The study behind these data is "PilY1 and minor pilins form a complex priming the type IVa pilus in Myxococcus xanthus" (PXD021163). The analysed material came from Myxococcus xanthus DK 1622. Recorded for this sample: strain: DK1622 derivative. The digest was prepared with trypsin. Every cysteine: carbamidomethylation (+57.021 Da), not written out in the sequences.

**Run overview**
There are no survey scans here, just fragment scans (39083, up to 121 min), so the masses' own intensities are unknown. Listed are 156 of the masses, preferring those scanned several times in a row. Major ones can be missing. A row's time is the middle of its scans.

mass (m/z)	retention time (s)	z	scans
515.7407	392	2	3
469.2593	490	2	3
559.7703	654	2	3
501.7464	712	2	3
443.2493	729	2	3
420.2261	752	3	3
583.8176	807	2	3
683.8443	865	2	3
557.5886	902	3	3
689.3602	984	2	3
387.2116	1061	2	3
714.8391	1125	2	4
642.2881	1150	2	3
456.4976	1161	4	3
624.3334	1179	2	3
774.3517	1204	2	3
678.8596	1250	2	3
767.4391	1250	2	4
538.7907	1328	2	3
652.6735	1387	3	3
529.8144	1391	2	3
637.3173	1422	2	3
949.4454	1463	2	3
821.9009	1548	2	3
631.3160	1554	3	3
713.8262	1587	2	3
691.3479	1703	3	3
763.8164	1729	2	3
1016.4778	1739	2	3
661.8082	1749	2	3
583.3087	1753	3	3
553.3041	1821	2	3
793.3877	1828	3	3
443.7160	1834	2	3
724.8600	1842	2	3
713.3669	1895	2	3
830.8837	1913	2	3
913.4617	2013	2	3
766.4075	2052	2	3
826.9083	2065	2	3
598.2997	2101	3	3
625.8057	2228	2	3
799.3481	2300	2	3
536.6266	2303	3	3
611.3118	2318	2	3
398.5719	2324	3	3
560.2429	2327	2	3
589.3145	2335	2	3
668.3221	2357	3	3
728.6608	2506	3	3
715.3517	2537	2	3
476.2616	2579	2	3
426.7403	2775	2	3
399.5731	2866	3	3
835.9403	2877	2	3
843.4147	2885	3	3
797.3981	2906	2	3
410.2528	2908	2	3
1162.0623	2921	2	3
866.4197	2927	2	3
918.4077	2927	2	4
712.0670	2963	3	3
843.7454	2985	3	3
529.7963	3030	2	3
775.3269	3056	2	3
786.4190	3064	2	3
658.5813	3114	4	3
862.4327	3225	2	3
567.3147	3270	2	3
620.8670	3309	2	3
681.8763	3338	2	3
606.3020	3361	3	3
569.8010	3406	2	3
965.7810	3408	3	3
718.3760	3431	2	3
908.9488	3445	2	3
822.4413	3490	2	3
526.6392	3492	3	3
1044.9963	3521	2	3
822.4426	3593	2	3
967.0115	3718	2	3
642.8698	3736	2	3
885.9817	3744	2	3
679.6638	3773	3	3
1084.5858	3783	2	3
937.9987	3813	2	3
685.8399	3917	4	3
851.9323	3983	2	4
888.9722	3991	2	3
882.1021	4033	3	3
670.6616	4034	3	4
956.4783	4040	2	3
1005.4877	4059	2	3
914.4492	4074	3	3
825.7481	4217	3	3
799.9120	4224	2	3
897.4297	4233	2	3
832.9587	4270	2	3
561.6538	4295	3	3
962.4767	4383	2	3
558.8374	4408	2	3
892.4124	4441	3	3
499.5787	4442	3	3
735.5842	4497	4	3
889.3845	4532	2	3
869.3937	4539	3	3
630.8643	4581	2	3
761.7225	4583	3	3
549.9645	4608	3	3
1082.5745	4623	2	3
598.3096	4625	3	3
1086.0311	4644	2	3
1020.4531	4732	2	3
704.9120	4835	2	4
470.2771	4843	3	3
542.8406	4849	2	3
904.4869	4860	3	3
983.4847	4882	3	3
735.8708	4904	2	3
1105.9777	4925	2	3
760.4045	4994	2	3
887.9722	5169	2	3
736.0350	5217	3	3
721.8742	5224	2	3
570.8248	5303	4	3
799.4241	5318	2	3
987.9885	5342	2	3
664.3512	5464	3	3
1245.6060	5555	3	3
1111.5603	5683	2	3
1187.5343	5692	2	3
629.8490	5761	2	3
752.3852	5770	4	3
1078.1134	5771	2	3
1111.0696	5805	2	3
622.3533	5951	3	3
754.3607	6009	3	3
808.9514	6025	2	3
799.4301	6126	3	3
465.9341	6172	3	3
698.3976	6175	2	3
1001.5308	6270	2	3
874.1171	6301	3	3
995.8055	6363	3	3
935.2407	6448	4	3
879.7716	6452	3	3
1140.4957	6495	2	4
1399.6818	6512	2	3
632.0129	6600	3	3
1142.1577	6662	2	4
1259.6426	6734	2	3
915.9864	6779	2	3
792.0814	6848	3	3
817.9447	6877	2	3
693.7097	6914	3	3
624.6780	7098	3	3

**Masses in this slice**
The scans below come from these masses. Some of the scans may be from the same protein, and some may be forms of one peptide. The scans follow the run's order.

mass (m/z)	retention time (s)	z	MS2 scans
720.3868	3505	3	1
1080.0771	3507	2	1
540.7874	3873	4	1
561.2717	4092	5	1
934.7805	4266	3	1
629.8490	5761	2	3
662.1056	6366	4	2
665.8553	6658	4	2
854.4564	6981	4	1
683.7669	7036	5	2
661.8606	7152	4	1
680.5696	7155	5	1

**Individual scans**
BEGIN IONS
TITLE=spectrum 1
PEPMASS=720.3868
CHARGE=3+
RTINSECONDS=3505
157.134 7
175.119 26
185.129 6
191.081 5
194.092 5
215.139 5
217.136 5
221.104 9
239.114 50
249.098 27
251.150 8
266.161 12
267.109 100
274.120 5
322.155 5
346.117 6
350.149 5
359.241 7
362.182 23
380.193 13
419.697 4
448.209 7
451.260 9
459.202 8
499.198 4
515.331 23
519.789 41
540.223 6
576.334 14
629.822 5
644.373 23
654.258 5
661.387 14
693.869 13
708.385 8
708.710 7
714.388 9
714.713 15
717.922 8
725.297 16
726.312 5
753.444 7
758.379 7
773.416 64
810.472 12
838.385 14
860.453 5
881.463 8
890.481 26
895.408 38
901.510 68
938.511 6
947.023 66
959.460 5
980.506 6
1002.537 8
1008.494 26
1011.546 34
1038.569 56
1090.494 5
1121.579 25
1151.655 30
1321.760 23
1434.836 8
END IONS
Top hit: HELCNALGILHKEEGVALR 99%
Assignments: y1 = 175.12 | y3 = 359.24 | y5 = 515.33 | y6 = 644.37 | y7 = 773.42 | y8 = 901.51 | y8++ = 451.26 | y9 = 1038.57 | y9++ = 519.79 | y10 = 1151.66 | y10++ = 576.33 | y12 = 1321.76 | y12++ = 661.39 | y13 = 1434.84 | y13++ = 717.92 | y14++ = 753.44 | y15++ = 810.47 | y16++ = 890.48 | y17++ = 947.02 | y18++ = 1011.55 | b2 = 267.11 | b3 = 380.19 | b4 = 540.22 | b6 = 725.30 | b7 = 838.39 | b7++ = 419.70 | b8 = 895.41 | b8++ = 448.21 | b9 = 1008.49 | b10 = 1121.58 | b11++ = 629.82 | b12++ = 693.87 | y17-NH3++ = 938.51 | y18-H2O++ = 1002.54 | b2-H2O = 249.10 | b3-H2O = 362.18 | a2 = 239.11 | precursor-H2O+++ = 714.39 | precursor-NH3+++ = 714.71 | int AL-CO = 157.13 | int AL = 185.13 | int LH = 251.15 | int HK = 266.16 | int LC = 274.12 | int CNA = 346.12 | int LCNA = 459.20

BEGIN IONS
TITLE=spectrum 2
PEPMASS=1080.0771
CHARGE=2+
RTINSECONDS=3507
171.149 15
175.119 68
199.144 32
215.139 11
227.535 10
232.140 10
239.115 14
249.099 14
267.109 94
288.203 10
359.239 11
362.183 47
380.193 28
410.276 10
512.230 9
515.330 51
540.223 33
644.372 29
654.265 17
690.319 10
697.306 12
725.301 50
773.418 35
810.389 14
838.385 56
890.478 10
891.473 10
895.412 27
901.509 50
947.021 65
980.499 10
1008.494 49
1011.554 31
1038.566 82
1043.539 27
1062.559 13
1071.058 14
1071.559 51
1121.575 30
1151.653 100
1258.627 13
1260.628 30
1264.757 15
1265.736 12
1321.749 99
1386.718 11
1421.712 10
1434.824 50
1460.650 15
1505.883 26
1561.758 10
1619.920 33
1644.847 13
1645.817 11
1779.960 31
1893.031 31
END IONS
Same neutral mass as scan 1, at another charge and at about the same time. Recurring here: that scan's y8, y9, y10, y12, y13, y16++, y17++ and y18++.
Top hit: HELCNALGILHKEEGVALR 99%
Assignments: y1 = 175.12 | y2 = 288.20 | y3 = 359.24 | y5 = 515.33 | y6 = 644.37 | y7 = 773.42 | y8 = 901.51 | y9 = 1038.57 | y10 = 1151.65 | y12 = 1321.75 | y13 = 1434.82 | y14 = 1505.88 | y15 = 1619.92 | y16 = 1779.96 | y16++ = 890.48 | y17 = 1893.03 | y17++ = 947.02 | y18++ = 1011.55 | b2 = 267.11 | b3 = 380.19 | b4 = 540.22 | b5 = 654.27 | b6 = 725.30 | b7 = 838.39 | b8 = 895.41 | b9 = 1008.49 | b10 = 1121.58 | b11 = 1258.63 | b12 = 1386.72 | b2-H2O = 249.10 | b3-H2O = 362.18 | a2 = 239.12 | a4 = 512.23 | a6 = 697.31 | a7 = 810.39 | a9 = 980.50 | precursor-H2O++ = 1071.06 | precursor-NH3++ = 1071.56

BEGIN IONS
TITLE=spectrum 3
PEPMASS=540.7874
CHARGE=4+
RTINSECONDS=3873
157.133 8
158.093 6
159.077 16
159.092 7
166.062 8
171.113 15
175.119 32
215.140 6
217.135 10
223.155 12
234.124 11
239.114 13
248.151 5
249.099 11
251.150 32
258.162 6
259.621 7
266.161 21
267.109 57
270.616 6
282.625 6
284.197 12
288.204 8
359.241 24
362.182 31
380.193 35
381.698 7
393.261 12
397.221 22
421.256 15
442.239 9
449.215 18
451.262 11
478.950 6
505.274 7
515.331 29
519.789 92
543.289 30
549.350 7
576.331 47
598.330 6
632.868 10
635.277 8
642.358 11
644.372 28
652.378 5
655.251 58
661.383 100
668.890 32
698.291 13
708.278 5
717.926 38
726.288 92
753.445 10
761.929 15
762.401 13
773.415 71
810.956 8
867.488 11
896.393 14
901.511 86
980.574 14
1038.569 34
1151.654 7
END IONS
Against scan 2, the neutral mass is about 0.98 Da heavier. Recurring here: scan 2's y2, y3, y5, y6, y7, y8, y9 and y10. Shifted by that mass: scan 2's b5 to 655.25, b6 to 726.29, b8 to 896.39.
Top hit: HELCN[+0.9840]ALGILHKEEGVALR 99%
Assignments: y1 = 175.12 | y2 = 288.20 | y3 = 359.24 | y5 = 515.33 | y6 = 644.37 | y7 = 773.42 | y8 = 901.51 | y8++ = 451.26 | y9 = 1038.57 | y9++ = 519.79 | y10 = 1151.65 | y10++ = 576.33 | y11++ = 632.87 | y12++ = 661.38 | y13++ = 717.93 | y13+++ = 478.95 | y14++ = 753.45 | y15++ = 810.96 | b2 = 267.11 | b3 = 380.19 | b4++ = 270.62 | b5 = 655.25 | b6 = 726.29 | b8 = 896.39 | y1-NH3 = 158.09 | y12-H2O++ = 652.38 | b2-H2O = 249.10 | b3-H2O = 362.18 | b6-H2O = 708.28 | a2 = 239.11 | a6 = 698.29 | int LG = 171.11 | int LH-CO = 223.16 | int LH = 251.15 | int HK = 266.16 | int LGI = 284.20 | int GILH = 421.26

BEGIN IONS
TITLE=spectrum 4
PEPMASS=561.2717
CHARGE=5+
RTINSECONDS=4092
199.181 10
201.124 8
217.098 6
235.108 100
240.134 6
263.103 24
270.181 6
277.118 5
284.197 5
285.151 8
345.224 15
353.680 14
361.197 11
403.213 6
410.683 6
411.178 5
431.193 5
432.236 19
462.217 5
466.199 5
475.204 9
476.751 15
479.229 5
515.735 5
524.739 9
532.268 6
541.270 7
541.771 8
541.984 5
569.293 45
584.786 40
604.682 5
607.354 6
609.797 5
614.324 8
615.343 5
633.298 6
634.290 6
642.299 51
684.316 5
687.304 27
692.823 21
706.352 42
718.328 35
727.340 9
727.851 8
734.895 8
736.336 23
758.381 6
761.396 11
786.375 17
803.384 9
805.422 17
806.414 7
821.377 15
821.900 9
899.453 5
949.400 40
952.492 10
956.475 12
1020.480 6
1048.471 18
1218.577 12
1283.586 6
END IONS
Top hit: DFTDRDAQVLGLSTDSEFVHHAWR 99%
Assignments: y2 = 361.20 | y3 = 432.24 | y4 = 569.29 | y4++ = 285.15 | y5 = 706.35 | y5++ = 353.68 | y6 = 805.42 | y6++ = 403.21 | y7 = 952.49 | y7++ = 476.75 | y8++ = 541.27 | y9++ = 584.79 | y10 = 1283.59 | y10++ = 642.30 | y11++ = 692.82 | y11+++ = 462.22 | y12++ = 736.34 | b2 = 263.10 | b7++ = 411.18 | b8 = 949.40 | b8++ = 475.20 | b9 = 1048.47 | b9++ = 524.74 | b11 = 1218.58 | b11++ = 609.80 | y8-H2O++ = 532.27 | y10-H2O++ = 633.30 | y11-NH3++ = 684.32 | y12-H2O++ = 727.34 | b8-H2O++ = 466.20 | b9-H2O++ = 515.74 | a2 = 235.11 | a9 = 1020.48 | int LS = 201.12 | int VLG = 270.18 | int EF = 277.12 | int LGL = 284.20 | y8++ M+1 = 541.77

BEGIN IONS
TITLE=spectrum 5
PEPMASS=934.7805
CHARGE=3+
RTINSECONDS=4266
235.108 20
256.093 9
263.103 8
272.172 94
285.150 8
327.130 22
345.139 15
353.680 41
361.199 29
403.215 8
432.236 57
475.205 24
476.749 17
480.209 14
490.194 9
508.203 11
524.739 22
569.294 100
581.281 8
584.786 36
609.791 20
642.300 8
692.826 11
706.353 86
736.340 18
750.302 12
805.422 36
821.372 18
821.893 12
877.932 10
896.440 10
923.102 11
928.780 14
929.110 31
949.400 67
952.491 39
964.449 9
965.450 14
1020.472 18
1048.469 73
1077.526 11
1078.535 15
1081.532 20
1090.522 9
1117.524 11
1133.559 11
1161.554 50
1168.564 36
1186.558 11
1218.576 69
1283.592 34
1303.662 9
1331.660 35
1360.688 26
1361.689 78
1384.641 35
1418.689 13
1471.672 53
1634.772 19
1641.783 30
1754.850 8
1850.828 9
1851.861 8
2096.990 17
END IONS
The same neutral mass as scan 4, at another charge, but 3 min later. Shared peaks include scan 4's y6++, y7, y7++, y9++, y10, y10++, y11++ and y12++.
Top hit: DFTDRDAQVLGLSTDSEFVHHAWR 99%
Assignments: y2 = 361.20 | y3 = 432.24 | y4 = 569.29 | y4++ = 285.15 | y5 = 706.35 | y5++ = 353.68 | y6 = 805.42 | y6++ = 403.22 | y7 = 952.49 | y7++ = 476.75 | y8 = 1081.53 | y9 = 1168.56 | y9++ = 584.79 | y10 = 1283.59 | y10++ = 642.30 | y11 = 1384.64 | y11++ = 692.83 | y12 = 1471.67 | y12++ = 736.34 | y14 = 1641.78 | y15 = 1754.85 | y15++ = 877.93 | y23+++ = 896.44 | b2 = 263.10 | b6 = 750.30 | b8 = 949.40 | b8++ = 475.21 | b9 = 1048.47 | b9++ = 524.74 | b10 = 1161.55 | b10++ = 581.28 | b11 = 1218.58 | b11++ = 609.79 | b12 = 1331.66 | b13 = 1418.69 | b15 = 1634.77 | b17 = 1850.83 | b19 = 2096.99 | b20++ = 1117.52 | a2 = 235.11 | a9 = 1020.47 | a10 = 1133.56 | a12 = 1303.66 | precursor-H2O+++ = 928.78 | precursor-NH3+++ = 929.11

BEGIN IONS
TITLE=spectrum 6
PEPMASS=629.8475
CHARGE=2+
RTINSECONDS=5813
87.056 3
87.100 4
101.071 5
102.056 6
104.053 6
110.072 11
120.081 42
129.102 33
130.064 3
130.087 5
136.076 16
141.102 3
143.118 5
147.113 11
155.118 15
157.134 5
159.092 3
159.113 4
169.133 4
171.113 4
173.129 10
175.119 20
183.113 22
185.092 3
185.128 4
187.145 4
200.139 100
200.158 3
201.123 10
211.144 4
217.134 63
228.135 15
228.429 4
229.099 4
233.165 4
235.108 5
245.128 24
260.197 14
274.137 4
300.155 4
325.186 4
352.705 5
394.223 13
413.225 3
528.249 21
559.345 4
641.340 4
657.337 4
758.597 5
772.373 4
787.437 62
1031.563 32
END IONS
Top hit: NLPFPMLADIK 50%; alternatively NLPFPMLADLK 50%
These differ only by I and L, which have the same mass.
Assignments for the leading candidate: y1 = 147.11 | y2 = 260.20 | y5 = 559.35 | y7 = 787.44 | y7++ = 394.22 | y9 = 1031.56 | b2 = 228.14 | b3 = 325.19 | y1-H2O = 129.10 | y1-NH3 = 130.09 | a1 = 87.06 | a2 = 200.14 | int LA-CO = 157.13 | int LA = 185.13 | int LP = 211.14 | int PF-CO = 217.13 | int PM = 229.10 | int PF = 245.13 | int LAD = 300.16 | int PMLAD = 528.25 | M immonium = 104.05 | F immonium = 120.08

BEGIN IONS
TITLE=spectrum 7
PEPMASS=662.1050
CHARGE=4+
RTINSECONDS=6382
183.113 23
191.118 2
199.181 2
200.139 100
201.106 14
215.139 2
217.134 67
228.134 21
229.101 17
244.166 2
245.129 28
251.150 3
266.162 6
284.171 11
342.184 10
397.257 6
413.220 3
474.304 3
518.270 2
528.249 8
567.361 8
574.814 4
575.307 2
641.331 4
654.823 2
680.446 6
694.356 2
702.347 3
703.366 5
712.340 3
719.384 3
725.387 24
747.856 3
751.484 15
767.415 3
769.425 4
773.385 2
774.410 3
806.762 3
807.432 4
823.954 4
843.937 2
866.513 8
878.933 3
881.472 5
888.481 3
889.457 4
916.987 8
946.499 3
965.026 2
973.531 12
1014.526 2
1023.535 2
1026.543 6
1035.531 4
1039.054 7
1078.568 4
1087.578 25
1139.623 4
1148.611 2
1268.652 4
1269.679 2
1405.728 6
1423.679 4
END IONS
Top hit: NLPFPMLADIKHELCN[+0.9840]ALGILHK 65%; alternatively NLPFPMLADLKHELCN[+0.9840]ALGILHK 35%
These differ only by I and L, which have the same mass.
Assignments for the leading candidate: y2 = 284.17 | y3 = 397.26 | y5 = 567.36 | y6 = 680.45 | y7 = 751.48 | y8 = 866.51 | y9 = 1026.54 | y10 = 1139.62 | y12 = 1405.73 | y12++ = 703.37 | y13++ = 767.42 | y14++ = 823.95 | y15++ = 881.47 | y16++ = 916.99 | y17++ = 973.53 | y18++ = 1039.05 | y19++ = 1087.58 | y19+++ = 725.39 | y20+++ = 774.41 | y21+++ = 806.76 | b2 = 228.13 | y2-H2O = 266.16 | y12-H2O++ = 694.36 | y17-NH3++ = 965.03 | y19-H2O++ = 1078.57 | a2 = 200.14 | int PM-CO = 201.11 | int PF-CO = 217.13 | int PM = 229.10 | int PF = 245.13 | int LH = 251.15 | int PFP = 342.18 | int PMLA = 413.22 | int PMLAD = 528.25 | int PMLADI = 641.33

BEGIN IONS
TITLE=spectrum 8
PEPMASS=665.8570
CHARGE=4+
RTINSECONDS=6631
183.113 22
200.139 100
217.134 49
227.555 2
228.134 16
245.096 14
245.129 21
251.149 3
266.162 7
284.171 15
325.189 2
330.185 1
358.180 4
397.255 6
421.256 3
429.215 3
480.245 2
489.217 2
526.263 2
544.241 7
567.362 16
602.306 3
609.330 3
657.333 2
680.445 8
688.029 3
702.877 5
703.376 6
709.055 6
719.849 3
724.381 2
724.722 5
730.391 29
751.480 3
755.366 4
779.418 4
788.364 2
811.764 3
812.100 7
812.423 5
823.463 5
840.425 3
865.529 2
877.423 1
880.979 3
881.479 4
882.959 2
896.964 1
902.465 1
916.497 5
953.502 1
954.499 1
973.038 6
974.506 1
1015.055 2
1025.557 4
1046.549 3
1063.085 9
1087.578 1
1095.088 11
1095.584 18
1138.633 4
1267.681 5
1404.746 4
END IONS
Top hit: NLPFPM[+15.9949]LADIKHELCNALGILHK 50%; alternatively NLPFPM[+15.9949]LADLKHELCNALGILHK 50%
These differ only by I and L, which have the same mass.
Assignments for the leading candidate: y2 = 284.17 | y3 = 397.26 | y5 = 567.36 | y6 = 680.45 | y7 = 751.48 | y8 = 865.53 | y9 = 1025.56 | y10 = 1138.63 | y11 = 1267.68 | y12 = 1404.75 | y12++ = 702.88 | y14++ = 823.46 | y15++ = 880.98 | y16++ = 916.50 | y17++ = 973.04 | y18++ = 1046.55 | y19++ = 1095.09 | y19+++ = 730.39 | y20+++ = 779.42 | y21+++ = 811.76 | b2 = 228.13 | b3 = 325.19 | y2-H2O = 266.16 | y19-CH4SO++ = 1063.09 | a2 = 200.14 | int PF-CO = 217.13 | int PM[+15.9949] = 245.10 | int PF = 245.13 | int LH = 251.15 | int PM[+15.9949]L = 358.18 | int GILH = 421.26 | int PM[+15.9949]LA = 429.22 | int PFPM[+15.9949] = 489.22 | int PM[+15.9949]LAD = 544.24 | y12++ M+1 = 703.38 | y21+++ M+1 = 812.10 | y15++ M+1 = 881.48 | y19++ M+1 = 1095.58

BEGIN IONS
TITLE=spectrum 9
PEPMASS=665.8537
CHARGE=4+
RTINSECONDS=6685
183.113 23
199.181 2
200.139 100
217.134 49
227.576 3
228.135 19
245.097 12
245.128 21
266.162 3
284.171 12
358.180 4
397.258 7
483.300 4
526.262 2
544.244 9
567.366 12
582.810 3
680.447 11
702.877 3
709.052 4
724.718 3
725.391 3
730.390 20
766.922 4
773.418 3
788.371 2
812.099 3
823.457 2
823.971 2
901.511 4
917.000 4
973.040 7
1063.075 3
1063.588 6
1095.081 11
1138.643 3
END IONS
Top hit: NLPFPM[+15.9949]LADIKHELCNALGILHK 45%; alternatively NLPFPM[+15.9949]LADLKHELCNALGILHK 45%
These differ only by I and L, which have the same mass.
Assignments for the leading candidate: y2 = 284.17 | y3 = 397.26 | y5 = 567.37 | y6 = 680.45 | y10 = 1138.64 | y12++ = 702.88 | y13++ = 766.92 | y14++ = 823.46 | y17++ = 973.04 | y19++ = 1095.08 | y19+++ = 730.39 | b2 = 228.14 | y2-H2O = 266.16 | a2 = 200.14 | int PF-CO = 217.13 | int PM[+15.9949] = 245.10 | int PF = 245.13 | int PM[+15.9949]L = 358.18 | int PM[+15.9949]LAD = 544.24

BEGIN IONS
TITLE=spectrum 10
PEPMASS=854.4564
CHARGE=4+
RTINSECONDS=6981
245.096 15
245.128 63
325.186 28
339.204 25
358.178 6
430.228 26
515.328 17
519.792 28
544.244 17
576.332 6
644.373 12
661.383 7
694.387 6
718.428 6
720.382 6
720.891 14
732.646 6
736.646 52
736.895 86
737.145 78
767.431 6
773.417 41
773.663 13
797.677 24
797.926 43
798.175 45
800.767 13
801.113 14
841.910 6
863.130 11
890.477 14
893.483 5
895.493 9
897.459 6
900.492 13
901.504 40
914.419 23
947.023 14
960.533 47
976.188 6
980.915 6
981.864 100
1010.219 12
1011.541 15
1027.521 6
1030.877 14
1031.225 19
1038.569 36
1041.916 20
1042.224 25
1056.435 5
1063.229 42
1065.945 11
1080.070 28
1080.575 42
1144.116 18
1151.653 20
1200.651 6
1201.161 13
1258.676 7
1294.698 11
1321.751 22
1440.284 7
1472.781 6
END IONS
Top hit: NLPFPM[+15.9949]LADIKHELCNALGILHKEEGVALR 50%; alternatively NLPFPM[+15.9949]LADLKHELCNALGILHKEEGVALR 50%
These differ only by I and L, which have the same mass.
Assignments for the leading candidate: y5 = 515.33 | y6 = 644.37 | y7 = 773.42 | y8 = 901.50 | y9 = 1038.57 | y9++ = 519.79 | y10 = 1151.65 | y10++ = 576.33 | y12 = 1321.75 | y12++ = 661.38 | y16++ = 890.48 | y17++ = 947.02 | y18++ = 1011.54 | y19++ = 1080.07 | y19+++ = 720.38 | y20++ = 1144.12 | y21++ = 1200.65 | y21+++ = 800.77 | y24+++ = 900.49 | y26+++ = 981.86 | y27+++ = 1030.88 | y28+++ = 1063.23 | y28++++ = 797.68 | b3 = 325.19 | int PM[+15.9949]L = 358.18 | int PM[+15.9949]LAD = 544.24 | y28++++ M+1 = 797.93 | y28++++ M+2 = 798.18 | y19++ M+1 = 1080.58 | y21++ M+1 = 1201.16

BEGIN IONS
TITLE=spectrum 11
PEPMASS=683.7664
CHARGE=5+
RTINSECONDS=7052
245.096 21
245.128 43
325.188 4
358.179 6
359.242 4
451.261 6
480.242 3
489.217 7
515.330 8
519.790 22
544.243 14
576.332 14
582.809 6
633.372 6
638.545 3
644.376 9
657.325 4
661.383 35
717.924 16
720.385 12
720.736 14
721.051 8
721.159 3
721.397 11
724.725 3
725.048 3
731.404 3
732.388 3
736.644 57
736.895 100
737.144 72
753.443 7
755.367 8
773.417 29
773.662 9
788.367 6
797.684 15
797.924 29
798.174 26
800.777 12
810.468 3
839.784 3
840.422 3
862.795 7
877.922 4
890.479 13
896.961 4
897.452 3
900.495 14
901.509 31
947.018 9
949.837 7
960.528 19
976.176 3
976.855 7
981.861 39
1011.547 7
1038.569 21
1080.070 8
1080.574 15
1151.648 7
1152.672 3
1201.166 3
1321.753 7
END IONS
Top hit: NLPFPM[+15.9949]LADIKHELCNALGILHKEEGVALR 50%; alternatively NLPFPM[+15.9949]LADLKHELCNALGILHKEEGVALR 50%
These differ only by I and L, which have the same mass.
Assignments for the leading candidate: y3 = 359.24 | y5 = 515.33 | y6 = 644.38 | y7 = 773.42 | y8 = 901.51 | y8++ = 451.26 | y9 = 1038.57 | y9++ = 519.79 | y10 = 1151.65 | y10++ = 576.33 | y12 = 1321.75 | y12++ = 661.38 | y13++ = 717.92 | y14++ = 753.44 | y15++ = 810.47 | y16++ = 890.48 | y17++ = 947.02 | y18++ = 1011.55 | y19++ = 1080.07 | y19+++ = 720.39 | y21+++ = 800.78 | y23+++ = 862.80 | y24+++ = 900.50 | y26+++ = 981.86 | b3 = 325.19 | int PM[+15.9949]L = 358.18 | int PFPM[+15.9949] = 489.22 | int PM[+15.9949]LAD = 544.24 | int PM[+15.9949]LADI = 657.33 | y19++ M+1 = 1080.57

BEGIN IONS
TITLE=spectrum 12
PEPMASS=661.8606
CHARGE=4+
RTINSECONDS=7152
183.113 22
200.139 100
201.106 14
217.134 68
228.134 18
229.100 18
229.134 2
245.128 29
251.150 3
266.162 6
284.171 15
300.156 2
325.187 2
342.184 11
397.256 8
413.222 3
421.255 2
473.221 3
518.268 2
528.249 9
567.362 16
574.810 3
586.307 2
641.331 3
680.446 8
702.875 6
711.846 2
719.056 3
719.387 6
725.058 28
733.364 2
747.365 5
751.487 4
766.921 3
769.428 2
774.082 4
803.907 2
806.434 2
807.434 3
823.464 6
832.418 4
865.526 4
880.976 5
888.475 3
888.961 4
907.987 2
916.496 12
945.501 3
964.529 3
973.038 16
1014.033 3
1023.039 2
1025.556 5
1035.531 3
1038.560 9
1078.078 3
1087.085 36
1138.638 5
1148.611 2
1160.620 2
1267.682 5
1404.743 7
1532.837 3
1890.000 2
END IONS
Top hit: NLPFPMLADIKHELCNALGILHK 50%; alternatively NLPFPMLADLKHELCNALGILHK 50%
These differ only by I and L, which have the same mass.
Assignments for the leading candidate: y2 = 284.17 | y3 = 397.26 | y5 = 567.36 | y6 = 680.45 | y7 = 751.49 | y8 = 865.53 | y9 = 1025.56 | y10 = 1138.64 | y11 = 1267.68 | y12 = 1404.74 | y12++ = 702.88 | y13 = 1532.84 | y13++ = 766.92 | y14++ = 823.46 | y15++ = 880.98 | y16++ = 916.50 | y17++ = 973.04 | y18++ = 1038.56 | y19++ = 1087.09 | y19+++ = 725.06 | y20++ = 1160.62 | y20+++ = 774.08 | y21+++ = 806.43 | b2 = 228.13 | b3 = 325.19 | y2-H2O = 266.16 | y16-NH3++ = 907.99 | y17-NH3++ = 964.53 | y19-H2O++ = 1078.08 | a2 = 200.14 | int PM-CO = 201.11 | int PF-CO = 217.13 | int PM = 229.10 | int PF = 245.13 | int LH = 251.15 | int LAD = 300.16 | int PFP = 342.18 | int PMLA = 413.22 | int GILH = 421.26 | int PFPM = 473.22 | int PMLAD = 528.25 | int PFPML = 586.31 | int PMLADI = 641.33

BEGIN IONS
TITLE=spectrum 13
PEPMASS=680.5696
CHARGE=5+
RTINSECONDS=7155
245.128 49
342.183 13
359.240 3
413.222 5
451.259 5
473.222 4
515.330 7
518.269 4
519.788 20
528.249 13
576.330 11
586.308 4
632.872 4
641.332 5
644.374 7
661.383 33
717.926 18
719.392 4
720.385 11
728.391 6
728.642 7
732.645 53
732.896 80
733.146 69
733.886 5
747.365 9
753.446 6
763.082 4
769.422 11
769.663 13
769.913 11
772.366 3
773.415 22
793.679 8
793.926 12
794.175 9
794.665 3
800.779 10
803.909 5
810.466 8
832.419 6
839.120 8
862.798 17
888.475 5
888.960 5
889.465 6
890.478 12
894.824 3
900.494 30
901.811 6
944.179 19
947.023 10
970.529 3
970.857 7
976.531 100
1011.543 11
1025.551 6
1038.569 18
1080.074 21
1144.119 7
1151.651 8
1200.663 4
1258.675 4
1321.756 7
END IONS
Top hit: NLPFPMLADIKHELCNALGILHKEEGVALR 50%; alternatively NLPFPMLADLKHELCNALGILHKEEGVALR 50%
These differ only by I and L, which have the same mass.
Assignments for the leading candidate: y3 = 359.24 | y5 = 515.33 | y6 = 644.37 | y7 = 773.42 | y8++ = 451.26 | y9 = 1038.57 | y9++ = 519.79 | y10 = 1151.65 | y10++ = 576.33 | y11++ = 632.87 | y12 = 1321.76 | y12++ = 661.38 | y13++ = 717.93 | y14++ = 753.45 | y15++ = 810.47 | y16++ = 890.48 | y17++ = 947.02 | y18++ = 1011.54 | y19++ = 1080.07 | y19+++ = 720.39 | y20++ = 1144.12 | y20+++ = 763.08 | y21++ = 1200.66 | y21+++ = 800.78 | y22+++ = 839.12 | y23+++ = 862.80 | y24+++ = 900.49 | y25+++ = 944.18 | y26+++ = 976.53 | y27+++ = 1025.55 | int PF = 245.13 | int PFP = 342.18 | int PMLA = 413.22 | int PFPM = 473.22 | int PMLAD = 528.25 | int PFPML = 586.31 | int PMLADI = 641.33

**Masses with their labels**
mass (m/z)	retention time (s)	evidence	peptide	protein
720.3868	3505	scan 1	HELCNALGILHKEEGVALR	ahpC
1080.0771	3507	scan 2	HELCNALGILHKEEGVALR	ahpC
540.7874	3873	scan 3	HELCN[+0.9840]ALGILHKEEGVALR	ahpC
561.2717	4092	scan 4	DFTDRDAQVLGLSTDSEFVHHAWR	ahpC
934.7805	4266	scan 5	DFTDRDAQVLGLSTDSEFVHHAWR	ahpC
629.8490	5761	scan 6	NLPFPMLADIK (I or L uncertain)	ahpC
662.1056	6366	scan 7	NLPFPMLADIKHELCN[+0.9840]ALGILHK (I or L uncertain)	ahpC
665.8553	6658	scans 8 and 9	NLPFPM[+15.9949]LADIKHELCNALGILHK (I or L uncertain)	ahpC
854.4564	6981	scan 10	NLPFPM[+15.9949]LADIKHELCNALGILHKEEGVALR (I or L uncertain)	ahpC
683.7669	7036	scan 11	NLPFPM[+15.9949]LADIKHELCNALGILHKEEGVALR (I or L uncertain)	ahpC
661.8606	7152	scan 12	NLPFPMLADIKHELCNALGILHK (I or L uncertain)	ahpC
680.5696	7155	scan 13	NLPFPMLADIKHELCNALGILHKEEGVALR (I or L uncertain)	ahpC

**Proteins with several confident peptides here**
- Scans 1, 2, 3, 4, 5, 6, 7, 8, 9, 10, 11, 12 and 13: 5 peptides of Alkyl hydroperoxide reductase C (ahpC, Q1DC07). These scans cover residues 64-87 and 95-124 of its 184 residues.